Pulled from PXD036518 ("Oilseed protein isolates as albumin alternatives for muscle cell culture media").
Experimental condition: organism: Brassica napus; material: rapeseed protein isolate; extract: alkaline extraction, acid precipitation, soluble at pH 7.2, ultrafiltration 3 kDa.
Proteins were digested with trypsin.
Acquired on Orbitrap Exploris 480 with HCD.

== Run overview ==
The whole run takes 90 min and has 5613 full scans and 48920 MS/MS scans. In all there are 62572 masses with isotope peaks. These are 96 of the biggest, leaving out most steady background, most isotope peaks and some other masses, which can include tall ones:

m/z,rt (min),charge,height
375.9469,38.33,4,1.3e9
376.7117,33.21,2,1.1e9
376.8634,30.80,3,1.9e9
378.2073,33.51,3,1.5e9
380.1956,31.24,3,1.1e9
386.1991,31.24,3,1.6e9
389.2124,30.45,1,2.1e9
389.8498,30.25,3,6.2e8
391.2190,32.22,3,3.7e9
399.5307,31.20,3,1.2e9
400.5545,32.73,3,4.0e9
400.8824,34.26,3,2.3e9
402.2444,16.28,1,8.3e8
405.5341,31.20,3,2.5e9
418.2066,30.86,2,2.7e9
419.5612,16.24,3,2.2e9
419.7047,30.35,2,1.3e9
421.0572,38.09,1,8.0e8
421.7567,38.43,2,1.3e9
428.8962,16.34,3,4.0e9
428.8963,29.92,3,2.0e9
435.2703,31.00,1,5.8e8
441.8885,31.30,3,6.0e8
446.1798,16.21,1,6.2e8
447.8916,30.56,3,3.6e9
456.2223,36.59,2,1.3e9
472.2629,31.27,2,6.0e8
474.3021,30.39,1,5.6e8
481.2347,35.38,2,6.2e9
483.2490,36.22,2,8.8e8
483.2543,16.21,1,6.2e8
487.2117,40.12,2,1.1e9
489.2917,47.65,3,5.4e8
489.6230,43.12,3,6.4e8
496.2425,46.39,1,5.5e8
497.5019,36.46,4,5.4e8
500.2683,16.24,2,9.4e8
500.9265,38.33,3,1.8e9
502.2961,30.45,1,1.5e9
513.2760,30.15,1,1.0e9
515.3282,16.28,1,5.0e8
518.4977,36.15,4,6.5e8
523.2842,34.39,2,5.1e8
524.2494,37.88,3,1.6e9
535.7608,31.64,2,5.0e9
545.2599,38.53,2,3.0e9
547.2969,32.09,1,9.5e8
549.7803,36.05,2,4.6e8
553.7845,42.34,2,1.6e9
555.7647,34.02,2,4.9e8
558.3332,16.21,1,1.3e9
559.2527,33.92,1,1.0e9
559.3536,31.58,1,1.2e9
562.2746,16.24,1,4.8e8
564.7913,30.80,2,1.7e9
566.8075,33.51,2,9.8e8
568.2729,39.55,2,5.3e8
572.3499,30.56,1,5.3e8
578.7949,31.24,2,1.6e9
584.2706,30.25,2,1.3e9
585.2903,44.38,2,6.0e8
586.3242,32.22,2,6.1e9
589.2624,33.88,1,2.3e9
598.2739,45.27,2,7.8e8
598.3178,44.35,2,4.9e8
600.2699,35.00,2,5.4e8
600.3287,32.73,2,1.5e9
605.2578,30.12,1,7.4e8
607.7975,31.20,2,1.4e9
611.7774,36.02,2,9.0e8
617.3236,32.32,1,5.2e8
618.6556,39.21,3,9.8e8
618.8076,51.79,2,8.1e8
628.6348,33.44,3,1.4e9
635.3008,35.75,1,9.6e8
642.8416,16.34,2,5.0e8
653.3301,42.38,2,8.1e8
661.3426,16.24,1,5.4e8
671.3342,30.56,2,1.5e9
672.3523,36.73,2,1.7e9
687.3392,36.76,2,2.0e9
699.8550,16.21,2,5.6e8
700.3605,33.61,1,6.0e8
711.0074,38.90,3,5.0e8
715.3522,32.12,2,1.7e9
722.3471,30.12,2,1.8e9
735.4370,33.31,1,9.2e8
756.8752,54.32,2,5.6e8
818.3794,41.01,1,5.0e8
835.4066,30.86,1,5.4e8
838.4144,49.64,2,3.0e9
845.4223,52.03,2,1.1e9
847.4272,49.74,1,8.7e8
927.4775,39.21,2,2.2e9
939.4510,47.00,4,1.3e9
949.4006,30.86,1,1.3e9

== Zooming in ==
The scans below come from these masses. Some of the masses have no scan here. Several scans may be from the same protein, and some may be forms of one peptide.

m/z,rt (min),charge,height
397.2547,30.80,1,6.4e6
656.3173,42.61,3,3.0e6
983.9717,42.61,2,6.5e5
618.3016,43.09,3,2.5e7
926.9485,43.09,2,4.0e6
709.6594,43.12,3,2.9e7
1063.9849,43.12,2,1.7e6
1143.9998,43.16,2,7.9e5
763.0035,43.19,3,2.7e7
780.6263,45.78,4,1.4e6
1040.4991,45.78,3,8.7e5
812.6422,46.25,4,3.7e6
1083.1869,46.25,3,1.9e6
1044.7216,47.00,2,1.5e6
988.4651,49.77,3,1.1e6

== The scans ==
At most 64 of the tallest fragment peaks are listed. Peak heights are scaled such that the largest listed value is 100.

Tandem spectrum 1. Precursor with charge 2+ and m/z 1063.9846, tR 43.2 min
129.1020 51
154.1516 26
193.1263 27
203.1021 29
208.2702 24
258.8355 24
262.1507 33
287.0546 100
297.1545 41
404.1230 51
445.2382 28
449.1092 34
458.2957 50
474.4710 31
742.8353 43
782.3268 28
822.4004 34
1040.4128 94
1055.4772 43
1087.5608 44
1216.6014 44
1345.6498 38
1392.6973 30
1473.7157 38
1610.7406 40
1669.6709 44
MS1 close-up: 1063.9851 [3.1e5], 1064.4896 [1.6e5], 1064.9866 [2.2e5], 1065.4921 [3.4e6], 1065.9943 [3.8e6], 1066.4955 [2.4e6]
Match: C(+57.02)NELHQEEPLC(+57.02)VC(+57.02)PTLK
Certainty: high, 90%
From: Napin (NAP1, P17333) (or a close relative)
Peak annotations:
458.30 → y4
1087.56 → y9
1216.60 → y10
1345.65 → y11
1473.72 → y12
1610.74 → y13
404.12 → b3
782.33 → b6
1040.41 → b8
1669.67 → b13
129.10 → y1-H2O
1055.48 → prec-NH3++

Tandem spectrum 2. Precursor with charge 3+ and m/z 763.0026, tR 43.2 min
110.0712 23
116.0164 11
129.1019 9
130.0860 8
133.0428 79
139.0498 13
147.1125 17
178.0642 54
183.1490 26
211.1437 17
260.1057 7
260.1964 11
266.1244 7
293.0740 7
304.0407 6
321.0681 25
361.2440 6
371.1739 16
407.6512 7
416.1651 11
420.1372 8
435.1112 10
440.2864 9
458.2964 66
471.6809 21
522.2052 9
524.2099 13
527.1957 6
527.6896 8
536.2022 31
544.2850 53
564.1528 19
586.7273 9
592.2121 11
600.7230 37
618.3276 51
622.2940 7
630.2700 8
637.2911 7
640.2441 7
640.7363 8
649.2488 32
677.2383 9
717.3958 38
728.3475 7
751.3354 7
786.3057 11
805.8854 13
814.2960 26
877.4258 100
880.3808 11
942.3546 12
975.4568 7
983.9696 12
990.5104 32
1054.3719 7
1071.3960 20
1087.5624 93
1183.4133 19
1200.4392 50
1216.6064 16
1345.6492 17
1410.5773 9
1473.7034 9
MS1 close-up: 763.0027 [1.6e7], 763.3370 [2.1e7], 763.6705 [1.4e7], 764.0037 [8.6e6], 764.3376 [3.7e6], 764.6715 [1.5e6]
Against scan 1, this peptide measures about 160.03 Da heavier. The peaks in common include scan 1's y4, y9, y10, y11 and y12. Shifted by that mass: scan 1's b3 to 564.15 (b4 here), b6 to 942.35 (b7 here), b8 to 1200.44 (b9 here).
Match: C(+57.02)C(+57.02)NELHQEEPLC(+57.02)VC(+57.02)PTLK
Certainty: very high, 99%
From: Napin (NAP1, P17333) (or a close relative)
Peak annotations:
147.11 → y1
260.20 → y2
361.24 → y3
458.30 → y4
618.33 → y5
717.40 → y6
877.43 → y7
990.51 → y8
1087.56 → y9
544.29 → y9++
1216.61 → y10
1345.65 → y11
1473.70 → y12
805.89 → y13++
983.97 → y16++
321.07 → b2
435.11 → b3
564.15 → b4
677.24 → b5
814.30 → b6
407.65 → b6++
942.35 → b7
471.68 → b7++
1071.40 → b8
536.20 → b8++
1200.44 → b9
600.72 → b9++
649.25 → b10++
1410.58 → b11
129.10 → y1-H2O
130.09 → y1-NH3
440.29 → y4-H2O
728.35 → y12-H2O++
975.46 → y16-NH3++
1054.37 → b8-NH3
527.20 → b8-H2O++
527.69 → b8-NH3++
1183.41 → b9-NH3
592.21 → b9-NH3++
640.24 → b10-H2O++
640.74 → b10-NH3++
133.04 → a1
293.07 → a2
786.31 → a6
183.15 → internal PL-CO
211.14 → internal PL
260.11 → internal C(+57.02)V
266.12 → internal HQ
371.17 → internal PLC(+57.02)
420.14 → internal C(+57.02)VC(+57.02)
524.21 → internal HQEE
630.27 → internal PLC(+57.02)VC(+57.02)
110.07 → imm H

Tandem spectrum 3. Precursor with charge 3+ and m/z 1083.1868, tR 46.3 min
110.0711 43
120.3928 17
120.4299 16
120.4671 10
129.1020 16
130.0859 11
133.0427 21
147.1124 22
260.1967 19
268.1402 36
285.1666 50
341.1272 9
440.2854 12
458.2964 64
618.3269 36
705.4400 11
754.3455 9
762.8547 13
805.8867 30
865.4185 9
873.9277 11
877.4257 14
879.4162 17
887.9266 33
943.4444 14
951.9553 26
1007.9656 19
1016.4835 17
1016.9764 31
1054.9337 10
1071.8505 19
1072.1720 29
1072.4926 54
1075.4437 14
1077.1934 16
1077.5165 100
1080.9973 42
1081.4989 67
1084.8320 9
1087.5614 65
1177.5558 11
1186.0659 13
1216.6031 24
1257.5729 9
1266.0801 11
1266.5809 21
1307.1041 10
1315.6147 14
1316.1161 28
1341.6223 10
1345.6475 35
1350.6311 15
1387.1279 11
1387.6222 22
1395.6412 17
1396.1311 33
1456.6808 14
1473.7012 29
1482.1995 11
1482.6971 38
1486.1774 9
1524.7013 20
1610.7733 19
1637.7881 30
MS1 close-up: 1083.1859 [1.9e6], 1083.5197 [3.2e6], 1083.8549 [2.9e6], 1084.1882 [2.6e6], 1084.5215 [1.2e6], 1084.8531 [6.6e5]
Relative to scan 2, this peptide measures about 960.55 Da heavier. Recurring here: scan 2's y4, y5, y7, y9, y10, y11, y12 and y13++. Moved by the same mass, divided by the ion's charge: scan 2's b4 to 1524.70 (b12 here), b5 to 1637.79 (b13 here), b6++ to 887.93 (b14++ here), b7++ to 951.96 (b15++ here), b8++ to 1016.48 (b16++ here).
Match: QRPPLLQQC(+57.02)C(+57.02)NELHQEEPLC(+57.02)VC(+57.02)PTLK
Certainty: very high, 99%
From: Napin (NAP1, P17333) (or a close relative)
Peak annotations:
147.11 → y1
260.20 → y2
458.30 → y4
618.33 → y5
877.43 → y7
1087.56 → y9
1216.60 → y10
1345.65 → y11
1473.70 → y12
1610.77 → y13
805.89 → y13++
1482.20 → y24++
285.17 → b2
705.44 → b6
1524.70 → b12
762.85 → b12++
1637.79 → b13
887.93 → b14++
951.96 → b15++
1016.48 → b16++
1081.00 → b17++
1186.07 → b19++
1266.08 → b20++
1315.61 → b21++
129.10 → y1-H2O
130.09 → y1-NH3
440.29 → y4-H2O
1456.68 → y12-NH3
268.14 → b2-NH3
754.35 → b12-NH3++
879.42 → b14-NH3++
943.44 → b15-NH3++
1007.97 → b16-NH3++
1072.49 → b17-NH3++
1177.56 → b19-NH3++
1257.57 → b20-NH3++
1307.10 → b21-NH3++
1387.13 → b22-NH3++
1486.18 → b24-NH3++
1077.52 → prec-NH3+++
110.07 → imm H
133.04 → imm C(cam)
1016.98 → b16++ 13C
1081.50 → b17++ 13C
1266.58 → b20++ 13C
1316.12 → b21++ 13C
1387.62 → b22-NH3++ 13C
1482.70 → y24++ 13C

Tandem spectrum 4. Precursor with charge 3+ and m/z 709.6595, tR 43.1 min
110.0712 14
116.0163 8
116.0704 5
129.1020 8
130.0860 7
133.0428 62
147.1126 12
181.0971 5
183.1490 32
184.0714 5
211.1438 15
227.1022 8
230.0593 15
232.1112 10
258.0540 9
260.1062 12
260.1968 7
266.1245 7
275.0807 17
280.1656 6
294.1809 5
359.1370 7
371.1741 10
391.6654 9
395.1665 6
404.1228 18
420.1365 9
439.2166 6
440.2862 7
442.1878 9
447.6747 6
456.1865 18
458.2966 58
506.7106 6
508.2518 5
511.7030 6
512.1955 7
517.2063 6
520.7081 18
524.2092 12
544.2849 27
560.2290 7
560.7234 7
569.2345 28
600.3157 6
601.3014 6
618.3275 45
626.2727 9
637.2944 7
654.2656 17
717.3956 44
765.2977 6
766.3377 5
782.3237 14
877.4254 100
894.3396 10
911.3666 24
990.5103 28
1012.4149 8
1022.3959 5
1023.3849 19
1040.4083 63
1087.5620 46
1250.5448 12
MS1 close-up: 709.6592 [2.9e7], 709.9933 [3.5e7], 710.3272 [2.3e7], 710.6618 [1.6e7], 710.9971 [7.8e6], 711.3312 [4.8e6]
Same neutral mass as scan 1, in a different charge state and at about the same time. The peaks in common include scan 1's b3, b6, b8, y4 and y9.
Match: C(+57.02)NELHQEEPLC(+57.02)VC(+57.02)PTLK
Certainty: very high, 99%
From: Napin (NAP1, P17333) (or a close relative)
Peak annotations:
147.11 → y1
260.20 → y2
458.30 → y4
618.33 → y5
717.40 → y6
877.43 → y7
439.22 → y7++
990.51 → y8
1087.56 → y9
544.28 → y9++
275.08 → b2
404.12 → b3
517.21 → b4
654.27 → b5
782.32 → b6
391.67 → b6++
911.37 → b7
456.19 → b7++
1040.41 → b8
520.71 → b8++
569.23 → b9++
1250.54 → b10
129.10 → y1-H2O
130.09 → y1-NH3
440.29 → y4-H2O
600.32 → y5-H2O
601.30 → y5-NH3
258.05 → b2-NH3
765.30 → b6-NH3
894.34 → b7-NH3
447.67 → b7-NH3++
1022.40 → b8-H2O
1023.38 → b8-NH3
511.70 → b8-H2O++
512.20 → b8-NH3++
560.23 → b9-H2O++
560.72 → b9-NH3++
133.04 → a1
626.27 → a5
1012.41 → a8
183.15 → internal PL-CO
211.14 → internal PL
227.10 → internal EP
232.11 → internal C(+57.02)V-CO
260.11 → internal C(+57.02)V
266.12 → internal HQ
359.14 → internal C(+57.02)PT
371.17 → internal PLC(+57.02)
395.17 → internal HQE
420.14 → internal C(+57.02)VC(+57.02)
508.25 → internal ELHQ
524.21 → internal HQEE
110.07 → imm H

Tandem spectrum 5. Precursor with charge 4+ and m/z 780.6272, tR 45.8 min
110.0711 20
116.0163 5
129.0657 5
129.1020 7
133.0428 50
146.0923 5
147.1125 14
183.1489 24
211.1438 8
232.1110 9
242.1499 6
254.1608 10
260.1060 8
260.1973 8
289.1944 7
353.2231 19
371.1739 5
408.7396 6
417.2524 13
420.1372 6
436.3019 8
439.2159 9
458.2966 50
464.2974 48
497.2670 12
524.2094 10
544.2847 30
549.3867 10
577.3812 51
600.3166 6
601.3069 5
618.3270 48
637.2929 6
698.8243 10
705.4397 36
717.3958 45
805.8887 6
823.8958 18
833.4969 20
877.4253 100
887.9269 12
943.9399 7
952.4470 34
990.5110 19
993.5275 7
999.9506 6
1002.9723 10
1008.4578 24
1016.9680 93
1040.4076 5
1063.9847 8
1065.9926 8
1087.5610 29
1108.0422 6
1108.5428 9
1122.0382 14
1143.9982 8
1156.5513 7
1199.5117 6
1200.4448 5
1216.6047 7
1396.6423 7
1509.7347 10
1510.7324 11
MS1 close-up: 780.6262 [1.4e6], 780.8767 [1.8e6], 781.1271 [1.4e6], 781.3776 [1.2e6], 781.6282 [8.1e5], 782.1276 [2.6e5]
Relative to scan 3, this peptide measures about 128.06 Da lighter. The peaks in common include that scan's y1, y2, y4, y5, y7, y9, y10 and y13++. Moved by the same mass, divided by the ion's charge: that scan's b6 to 577.38 (b5 here), b12 to 1396.64 (b11 here), b12++ to 698.82 (b11++ here), b13 to 1509.73 (b12 here), b14++ to 823.90 (b13++ here).
Match: RPPLLQQC(+57.02)C(+57.02)NELHQEEPLC(+57.02)VC(+57.02)PTLK
Certainty: very high, 99%
From: Napin (NAP1, P17333) (or a close relative)
Peak annotations:
147.11 → y1
260.20 → y2
458.30 → y4
618.33 → y5
717.40 → y6
877.43 → y7
439.22 → y7++
990.51 → y8
1087.56 → y9
544.28 → y9++
1216.60 → y10
805.89 → y13++
1063.98 → y17++
1144.00 → y18++
254.16 → b2
464.30 → b4
577.38 → b5
289.19 → b5++
705.44 → b6
353.22 → b6++
833.50 → b7
417.25 → b7++
993.53 → b8
497.27 → b8++
1396.64 → b11
698.82 → b11++
1509.73 → b12
823.90 → b13++
887.93 → b14++
952.45 → b15++
1016.97 → b16++
1122.04 → b18++
129.10 → y1-H2O
600.32 → y5-H2O
1199.51 → y19-NH3++
408.74 → b7-NH3++
943.94 → b15-NH3++
1008.46 → b16-NH3++
436.30 → a4
549.39 → a5
183.15 → internal PL-CO
211.14 → internal PL
232.11 → internal C(+57.02)V-CO
242.15 → internal LQ
260.11 → internal C(+57.02)V
371.17 → internal PLC(+57.02)
420.14 → internal C(+57.02)VC(+57.02)
524.21 → internal HQEE
110.07 → imm H
133.04 → imm C(cam)
1510.73 → b12 13C

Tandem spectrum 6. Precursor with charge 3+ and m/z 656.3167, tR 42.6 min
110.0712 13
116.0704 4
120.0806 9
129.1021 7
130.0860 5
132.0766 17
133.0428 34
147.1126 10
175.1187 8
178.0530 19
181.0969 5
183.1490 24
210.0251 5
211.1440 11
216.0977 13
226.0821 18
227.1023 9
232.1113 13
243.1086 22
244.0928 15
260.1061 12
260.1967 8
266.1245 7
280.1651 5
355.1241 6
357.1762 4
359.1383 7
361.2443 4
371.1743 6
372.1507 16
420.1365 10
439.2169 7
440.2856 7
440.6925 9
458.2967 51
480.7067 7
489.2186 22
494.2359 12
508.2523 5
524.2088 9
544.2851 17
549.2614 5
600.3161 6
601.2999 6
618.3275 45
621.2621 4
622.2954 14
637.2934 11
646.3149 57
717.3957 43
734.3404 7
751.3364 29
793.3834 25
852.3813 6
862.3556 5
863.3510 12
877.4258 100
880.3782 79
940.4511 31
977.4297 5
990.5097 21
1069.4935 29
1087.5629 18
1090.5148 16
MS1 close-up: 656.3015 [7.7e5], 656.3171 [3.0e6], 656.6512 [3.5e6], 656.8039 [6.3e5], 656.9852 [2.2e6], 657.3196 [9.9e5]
Compared with scan 1, the neutral mass is about 160.03 Da lighter. The peaks in common include scan 1's y4 and y9. Moved by the same mass: scan 1's b3 to 244.09 (b2 here), b6 to 622.30 (b5 here), b8 to 880.38 (b7 here).
Match: NELHQEEPLC(+57.02)VC(+57.02)PTLK
Certainty: very high, 99%
From: Napin (NAP1, P17333) (or a close relative)
Peak annotations:
147.11 → y1
260.20 → y2
361.24 → y3
458.30 → y4
618.33 → y5
717.40 → y6
877.43 → y7
439.22 → y7++
990.51 → y8
1087.56 → y9
544.29 → y9++
244.09 → b2
357.18 → b3
494.24 → b4
622.30 → b5
751.34 → b6
880.38 → b7
440.69 → b7++
977.43 → b8
489.22 → b8++
1090.51 → b9
129.10 → y1-H2O
130.09 → y1-NH3
440.29 → y4-H2O
600.32 → y5-H2O
601.30 → y5-NH3
226.08 → b2-H2O
863.35 → b7-NH3
480.71 → b8-NH3++
216.10 → a2
852.38 → a7
183.15 → internal PL-CO
211.14 → internal PL
227.10 → internal EP
232.11 → internal C(+57.02)V-CO
260.11 → internal C(+57.02)V
266.12 → internal HQ
359.14 → internal C(+57.02)PT
371.17 → internal PLC(+57.02)
420.14 → internal C(+57.02)VC(+57.02)
508.25 → internal ELHQ
524.21 → internal HQEE
110.07 → imm H
133.04 → imm C(cam)

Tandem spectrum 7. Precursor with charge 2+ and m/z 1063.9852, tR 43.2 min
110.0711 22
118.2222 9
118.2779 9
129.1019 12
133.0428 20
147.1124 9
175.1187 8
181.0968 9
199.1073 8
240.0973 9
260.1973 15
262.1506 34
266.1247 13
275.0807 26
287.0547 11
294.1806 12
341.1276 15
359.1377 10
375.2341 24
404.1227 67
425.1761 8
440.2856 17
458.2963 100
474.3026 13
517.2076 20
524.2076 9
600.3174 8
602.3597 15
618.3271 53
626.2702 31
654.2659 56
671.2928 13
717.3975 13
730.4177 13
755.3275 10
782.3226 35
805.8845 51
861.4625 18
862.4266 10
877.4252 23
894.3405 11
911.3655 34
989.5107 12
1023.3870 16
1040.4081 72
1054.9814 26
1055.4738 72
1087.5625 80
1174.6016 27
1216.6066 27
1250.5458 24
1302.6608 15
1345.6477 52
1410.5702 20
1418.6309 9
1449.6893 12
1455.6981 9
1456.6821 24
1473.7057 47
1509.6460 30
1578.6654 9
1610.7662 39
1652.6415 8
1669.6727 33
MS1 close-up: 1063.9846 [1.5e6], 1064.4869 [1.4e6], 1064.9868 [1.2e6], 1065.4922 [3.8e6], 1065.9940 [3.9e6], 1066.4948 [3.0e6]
The same neutral mass as scan 4, at another charge and at about the same time. Recurring here: that scan's b10, y1, y2, y4, y5, y6, y7 and y9.
Match: C(+57.02)NELHQEEPLC(+57.02)VC(+57.02)PTLK
Certainty: very high, 99%
From: Napin (NAP1, P17333) (or a close relative)
Peak annotations:
147.11 → y1
260.20 → y2
458.30 → y4
618.33 → y5
717.40 → y6
877.43 → y7
1087.56 → y9
1216.61 → y10
1345.65 → y11
1473.71 → y12
1610.77 → y13
805.88 → y13++
862.43 → y14++
275.08 → b2
404.12 → b3
517.21 → b4
654.27 → b5
782.32 → b6
911.37 → b7
1040.41 → b8
1250.55 → b10
1410.57 → b11
1509.65 → b12
755.33 → b12++
1669.67 → b13
129.10 → y1-H2O
440.29 → y4-H2O
600.32 → y5-H2O
1455.70 → y12-H2O
1456.68 → y12-NH3
894.34 → b7-NH3
1023.39 → b8-NH3
1652.64 → b13-NH3
133.04 → a1
626.27 → a5
1054.98 → prec-H2O++
1055.47 → prec-NH3++
181.10 → internal PT-H2O
199.11 → internal PT
266.12 → internal HQ
341.13 → internal C(+57.02)PT-H2O
359.14 → internal C(+57.02)PT
524.21 → internal HQEE
110.07 → imm H

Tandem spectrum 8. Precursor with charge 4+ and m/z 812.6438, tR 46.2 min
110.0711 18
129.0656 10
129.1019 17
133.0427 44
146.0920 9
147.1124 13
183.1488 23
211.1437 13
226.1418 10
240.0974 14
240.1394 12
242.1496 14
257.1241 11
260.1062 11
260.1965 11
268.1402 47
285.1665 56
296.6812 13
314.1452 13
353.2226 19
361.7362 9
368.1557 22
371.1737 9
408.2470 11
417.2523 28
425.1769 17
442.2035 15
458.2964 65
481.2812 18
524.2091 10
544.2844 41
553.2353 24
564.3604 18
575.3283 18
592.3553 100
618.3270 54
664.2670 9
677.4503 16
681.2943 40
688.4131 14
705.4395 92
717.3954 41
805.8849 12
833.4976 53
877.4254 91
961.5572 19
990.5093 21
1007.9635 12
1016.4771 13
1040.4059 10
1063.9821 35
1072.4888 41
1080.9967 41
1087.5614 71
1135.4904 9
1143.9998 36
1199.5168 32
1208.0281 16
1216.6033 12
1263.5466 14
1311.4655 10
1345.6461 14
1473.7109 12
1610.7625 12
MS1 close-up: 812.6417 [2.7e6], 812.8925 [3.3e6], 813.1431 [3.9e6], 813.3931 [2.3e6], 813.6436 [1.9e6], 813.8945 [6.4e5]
Same neutral mass as scan 3, at another charge and at about the same time. Shared peaks include scan 3's y5, y7, y9, y10, y11, y12, y13 and y13++.
Match: QRPPLLQQC(+57.02)C(+57.02)NELHQEEPLC(+57.02)VC(+57.02)PTLK
Certainty: very high, 99%
From: Napin (NAP1, P17333) (or a close relative)
Peak annotations:
147.11 → y1
260.20 → y2
458.30 → y4
618.33 → y5
717.40 → y6
877.43 → y7
990.51 → y8
1087.56 → y9
544.28 → y9++
1216.60 → y10
1345.65 → y11
1473.71 → y12
1610.76 → y13
805.88 → y13++
1063.98 → y17++
1144.00 → y18++
1208.03 → y19++
285.17 → b2
240.14 → b4++
592.36 → b5
296.68 → b5++
705.44 → b6
353.22 → b6++
833.50 → b7
417.25 → b7++
961.56 → b8
481.28 → b8++
1016.48 → b16++
1081.00 → b17++
129.10 → y1-H2O
1135.49 → y18-NH3++
1199.52 → y19-NH3++
1263.55 → y20-NH3++
268.14 → b2-NH3
575.33 → b5-NH3
688.41 → b6-NH3
408.25 → b7-H2O++
1007.96 → b16-NH3++
1072.49 → b17-NH3++
564.36 → a5
183.15 → internal PL-CO
211.14 → internal PL
242.15 → internal LQ
257.12 → internal QQ
260.11 → internal C(+57.02)V
371.17 → internal PLC(+57.02)
524.21 → internal HQEE
110.07 → imm H
133.04 → imm C(cam)

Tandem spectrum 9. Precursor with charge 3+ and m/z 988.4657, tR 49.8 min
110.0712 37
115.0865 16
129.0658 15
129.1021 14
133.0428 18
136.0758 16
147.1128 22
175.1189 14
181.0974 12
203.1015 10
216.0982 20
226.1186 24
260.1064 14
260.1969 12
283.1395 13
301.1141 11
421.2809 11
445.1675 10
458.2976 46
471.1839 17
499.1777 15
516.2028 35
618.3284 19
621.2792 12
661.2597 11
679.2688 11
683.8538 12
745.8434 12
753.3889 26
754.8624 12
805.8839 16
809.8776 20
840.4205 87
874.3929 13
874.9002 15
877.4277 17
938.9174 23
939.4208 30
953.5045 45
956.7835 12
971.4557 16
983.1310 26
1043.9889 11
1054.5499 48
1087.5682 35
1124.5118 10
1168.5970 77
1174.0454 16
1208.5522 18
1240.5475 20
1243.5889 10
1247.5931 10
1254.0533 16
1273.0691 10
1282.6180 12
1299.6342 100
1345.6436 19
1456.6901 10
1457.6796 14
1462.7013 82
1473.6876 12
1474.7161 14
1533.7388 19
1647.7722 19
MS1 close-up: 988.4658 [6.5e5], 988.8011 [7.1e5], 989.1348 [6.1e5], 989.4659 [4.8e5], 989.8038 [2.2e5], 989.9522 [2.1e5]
Compared with scan 5, the neutral mass is about 156.10 Da lighter. Shared peaks include that scan's y1, y2, y4, y5, y7, y9 and y13++. Shifted by that mass, divided by the ion's charge: scan 5's b5 to 421.28 (b4 here), b11 to 1240.55 (b10 here), b13++ to 745.84 (b12++ here), b14++ to 809.88 (b13++ here), b15++ to 874.39 (b14++ here).
Match: PPLLQQC(+57.02)C(+57.02)NELHQEEPLC(+57.02)VC(+57.02)PTLK
Certainty: very high, 99%
From: Napin (NAP1, P17333) (or a close relative)
Peak annotations:
147.11 → y1
260.20 → y2
458.30 → y4
618.33 → y5
877.43 → y7
1087.57 → y9
1345.64 → y11
805.88 → y13++
421.28 → b4
1240.55 → b10
745.84 → b12++
809.88 → b13++
874.39 → b14++
938.92 → b15++
1043.99 → b17++
129.10 → y1-H2O
1456.69 → y12-NH3
110.07 → imm H
133.04 → imm C(cam)
874.90 → b14++ 13C
939.42 → b15++ 13C

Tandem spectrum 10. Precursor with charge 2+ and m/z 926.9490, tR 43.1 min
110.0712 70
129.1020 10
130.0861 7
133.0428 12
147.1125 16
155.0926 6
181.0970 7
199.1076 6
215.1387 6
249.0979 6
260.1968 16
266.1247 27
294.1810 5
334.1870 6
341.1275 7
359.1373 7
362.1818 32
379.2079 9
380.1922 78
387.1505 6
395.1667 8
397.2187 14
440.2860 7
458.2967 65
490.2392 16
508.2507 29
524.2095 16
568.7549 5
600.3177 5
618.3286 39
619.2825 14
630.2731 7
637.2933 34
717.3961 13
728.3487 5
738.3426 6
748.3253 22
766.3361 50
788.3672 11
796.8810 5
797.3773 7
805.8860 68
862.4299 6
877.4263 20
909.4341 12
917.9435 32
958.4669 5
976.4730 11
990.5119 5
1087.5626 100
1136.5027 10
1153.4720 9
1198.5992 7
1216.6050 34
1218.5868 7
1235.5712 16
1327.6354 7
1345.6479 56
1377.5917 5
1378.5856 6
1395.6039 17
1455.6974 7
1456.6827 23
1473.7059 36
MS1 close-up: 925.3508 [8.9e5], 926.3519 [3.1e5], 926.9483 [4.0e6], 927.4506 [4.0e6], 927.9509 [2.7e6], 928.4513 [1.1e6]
Relative to scan 6, this peptide measures about 114.04 Da lighter. The peaks in common include that scan's y1, y2, y4, y5, y6, y7, y8 and y9. Moved by the same mass: scan 6's b4 to 380.19 (b3 here), b5 to 508.25 (b4 here), b6 to 637.29 (b5 here), b7 to 766.34 (b6 here), b9 to 976.47 (b8 here).
Match: ELHQEEPLC(+57.02)VC(+57.02)PTLK
Certainty: very high, 99%
From: Napin (NAP1, P17333) (or a close relative)
Peak annotations:
147.11 → y1
260.20 → y2
458.30 → y4
618.33 → y5
717.40 → y6
877.43 → y7
990.51 → y8
1087.56 → y9
1216.61 → y10
1345.65 → y11
1473.71 → y12
805.89 → y13++
862.43 → y14++
380.19 → b3
508.25 → b4
637.29 → b5
766.34 → b6
976.47 → b8
1136.50 → b9
568.75 → b9++
1235.57 → b10
1395.60 → b11
129.10 → y1-H2O
130.09 → y1-NH3
440.29 → y4-H2O
600.32 → y5-H2O
1198.60 → y10-H2O
1327.64 → y11-H2O
1455.70 → y12-H2O
1456.68 → y12-NH3
728.35 → y12-H2O++
796.88 → y13-H2O++
797.38 → y13-NH3++
362.18 → b3-H2O
490.24 → b4-H2O
619.28 → b5-H2O
748.33 → b6-H2O
958.47 → b8-H2O
1377.59 → b11-H2O
1378.59 → b11-NH3
215.14 → a2
738.34 → a6
917.94 → prec-H2O++
181.10 → internal PT-H2O
199.11 → internal PT
266.12 → internal HQ
341.13 → internal C(+57.02)PT-H2O
359.14 → internal C(+57.02)PT
379.21 → internal LHQ
387.15 → internal QEE
395.17 → internal HQE
524.21 → internal HQEE
630.27 → internal PLC(+57.02)VC(+57.02)
110.07 → imm H
133.04 → imm C(cam)

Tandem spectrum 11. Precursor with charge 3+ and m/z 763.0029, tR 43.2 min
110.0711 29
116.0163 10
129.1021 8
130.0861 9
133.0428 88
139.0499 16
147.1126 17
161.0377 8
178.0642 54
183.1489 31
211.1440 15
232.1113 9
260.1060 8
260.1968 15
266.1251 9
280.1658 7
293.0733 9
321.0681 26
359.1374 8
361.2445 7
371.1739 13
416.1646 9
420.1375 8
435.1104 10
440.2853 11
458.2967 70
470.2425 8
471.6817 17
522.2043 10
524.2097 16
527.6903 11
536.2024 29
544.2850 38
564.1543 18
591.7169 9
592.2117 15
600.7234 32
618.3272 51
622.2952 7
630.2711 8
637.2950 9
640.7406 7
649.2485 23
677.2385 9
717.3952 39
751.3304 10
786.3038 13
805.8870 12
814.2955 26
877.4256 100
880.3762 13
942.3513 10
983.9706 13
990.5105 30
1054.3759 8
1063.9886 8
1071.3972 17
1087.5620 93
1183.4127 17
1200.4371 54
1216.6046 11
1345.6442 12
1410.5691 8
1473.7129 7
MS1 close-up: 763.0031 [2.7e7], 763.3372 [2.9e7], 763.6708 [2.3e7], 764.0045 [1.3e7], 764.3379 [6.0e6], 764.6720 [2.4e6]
The same precursor as scan 2 and at about the same time. The peaks in common include scan 2's y8, y9, y9++, y10, y11, y12, y13++ and y16++.
Match: C(+57.02)C(+57.02)NELHQEEPLC(+57.02)VC(+57.02)PTLK
Certainty: very high, 99%
From: Napin (NAP1, P17333) (or a close relative)
Peak annotations:
147.11 → y1
260.20 → y2
361.24 → y3
458.30 → y4
618.33 → y5
717.40 → y6
877.43 → y7
990.51 → y8
1087.56 → y9
544.29 → y9++
1216.60 → y10
1345.64 → y11
1473.71 → y12
805.89 → y13++
983.97 → y16++
1063.99 → y17++
321.07 → b2
435.11 → b3
564.15 → b4
677.24 → b5
814.30 → b6
942.35 → b7
471.68 → b7++
1071.40 → b8
536.20 → b8++
1200.44 → b9
600.72 → b9++
649.25 → b10++
1410.57 → b11
129.10 → y1-H2O
130.09 → y1-NH3
440.29 → y4-H2O
1054.38 → b8-NH3
527.69 → b8-NH3++
1183.41 → b9-NH3
591.72 → b9-H2O++
592.21 → b9-NH3++
640.74 → b10-NH3++
133.04 → a1
293.07 → a2
786.30 → a6
183.15 → internal PL-CO
211.14 → internal PL
232.11 → internal C(+57.02)V-CO
260.11 → internal C(+57.02)V
266.13 → internal HQ
359.14 → internal C(+57.02)PT
371.17 → internal PLC(+57.02)
420.14 → internal C(+57.02)VC(+57.02)
470.24 → internal PLC(+57.02)V
524.21 → internal HQEE
630.27 → internal PLC(+57.02)VC(+57.02)
110.07 → imm H

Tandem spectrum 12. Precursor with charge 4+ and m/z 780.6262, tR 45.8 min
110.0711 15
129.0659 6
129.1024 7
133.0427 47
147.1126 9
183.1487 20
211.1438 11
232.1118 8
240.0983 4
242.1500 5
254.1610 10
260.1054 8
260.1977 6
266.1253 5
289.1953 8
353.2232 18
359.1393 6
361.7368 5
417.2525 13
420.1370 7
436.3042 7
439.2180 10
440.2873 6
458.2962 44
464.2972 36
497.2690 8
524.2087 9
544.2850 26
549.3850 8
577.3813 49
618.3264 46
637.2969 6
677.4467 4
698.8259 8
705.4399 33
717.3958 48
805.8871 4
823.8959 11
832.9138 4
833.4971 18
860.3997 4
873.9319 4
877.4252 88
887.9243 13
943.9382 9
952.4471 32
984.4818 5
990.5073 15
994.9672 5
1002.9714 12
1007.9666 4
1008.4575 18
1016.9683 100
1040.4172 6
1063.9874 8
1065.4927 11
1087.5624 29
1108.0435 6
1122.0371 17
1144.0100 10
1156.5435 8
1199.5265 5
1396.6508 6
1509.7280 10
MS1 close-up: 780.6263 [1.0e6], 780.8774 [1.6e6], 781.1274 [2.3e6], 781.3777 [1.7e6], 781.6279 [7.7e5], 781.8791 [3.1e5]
The same precursor as scan 5 and at about the same time. Recurring here: scan 5's y7, y7++, y8, y9, y9++, y13++, y17++ and y18++.
Match: RPPLLQQC(+57.02)C(+57.02)NELHQEEPLC(+57.02)VC(+57.02)PTLK
Certainty: very high, 99%
From: Napin (NAP1, P17333) (or a close relative)
Peak annotations:
147.11 → y1
260.20 → y2
458.30 → y4
618.33 → y5
717.40 → y6
877.43 → y7
439.22 → y7++
990.51 → y8
1087.56 → y9
544.29 → y9++
805.89 → y13++
1063.99 → y17++
1144.01 → y18++
254.16 → b2
464.30 → b4
577.38 → b5
289.20 → b5++
705.44 → b6
353.22 → b6++
833.50 → b7
417.25 → b7++
497.27 → b8++
1396.65 → b11
698.83 → b11++
1509.73 → b12
823.90 → b13++
887.92 → b14++
952.45 → b15++
1016.97 → b16++
1065.49 → b17++
1122.04 → b18++
129.10 → y1-H2O
440.29 → y4-H2O
860.40 → y7-NH3
1199.53 → y19-NH3++
943.94 → b15-NH3++
1007.97 → b16-H2O++
1008.46 → b16-NH3++
436.30 → a4
549.39 → a5
677.45 → a6
183.15 → internal PL-CO
211.14 → internal PL
232.11 → internal C(+57.02)V-CO
242.15 → internal LQ
260.11 → internal C(+57.02)V
266.13 → internal HQ
359.14 → internal C(+57.02)PT
420.14 → internal C(+57.02)VC(+57.02)
524.21 → internal HQEE
110.07 → imm H
133.04 → imm C(cam)

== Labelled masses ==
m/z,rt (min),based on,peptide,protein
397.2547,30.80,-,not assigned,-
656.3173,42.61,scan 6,NELHQEEPLC(+57.02)VC(+57.02)PTLK,NAP1 (or a close relative)
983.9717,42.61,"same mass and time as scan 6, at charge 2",NELHQEEPLC(+57.02)VC(+57.02)PTLK,NAP1 (or a close relative)
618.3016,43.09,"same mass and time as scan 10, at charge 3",ELHQEEPLC(+57.02)VC(+57.02)PTLK,NAP1 (or a close relative)
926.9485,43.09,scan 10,ELHQEEPLC(+57.02)VC(+57.02)PTLK,NAP1 (or a close relative)
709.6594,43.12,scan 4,C(+57.02)NELHQEEPLC(+57.02)VC(+57.02)PTLK,NAP1 (or a close relative)
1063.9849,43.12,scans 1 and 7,C(+57.02)NELHQEEPLC(+57.02)VC(+57.02)PTLK,NAP1 (or a close relative)
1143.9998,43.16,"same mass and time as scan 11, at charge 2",C(+57.02)C(+57.02)NELHQEEPLC(+57.02)VC(+57.02)PTLK,NAP1 (or a close relative)
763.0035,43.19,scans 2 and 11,C(+57.02)C(+57.02)NELHQEEPLC(+57.02)VC(+57.02)PTLK,NAP1 (or a close relative)
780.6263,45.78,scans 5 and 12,RPPLLQQC(+57.02)C(+57.02)NELHQEEPLC(+57.02)VC(+57.02)PTLK,NAP1 (or a close relative)
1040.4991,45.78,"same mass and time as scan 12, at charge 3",RPPLLQQC(+57.02)C(+57.02)NELHQEEPLC(+57.02)VC(+57.02)PTLK,NAP1 (or a close relative)
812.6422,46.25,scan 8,QRPPLLQQC(+57.02)C(+57.02)NELHQEEPLC(+57.02)VC(+57.02)PTLK,NAP1 (or a close relative)
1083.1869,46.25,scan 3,QRPPLLQQC(+57.02)C(+57.02)NELHQEEPLC(+57.02)VC(+57.02)PTLK,NAP1 (or a close relative)
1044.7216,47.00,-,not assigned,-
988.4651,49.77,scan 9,PPLLQQC(+57.02)C(+57.02)NELHQEEPLC(+57.02)VC(+57.02)PTLK,NAP1 (or a close relative)

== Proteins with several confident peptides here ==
- Scans 1, 2, 3, 4, 5, 6, 7, 8, 9, 10, 11 and 12: 7 peptides of Napin (NAP1, P17333). These scans cover residues 97-122 of its 180 residues. Each could also come from a close relative.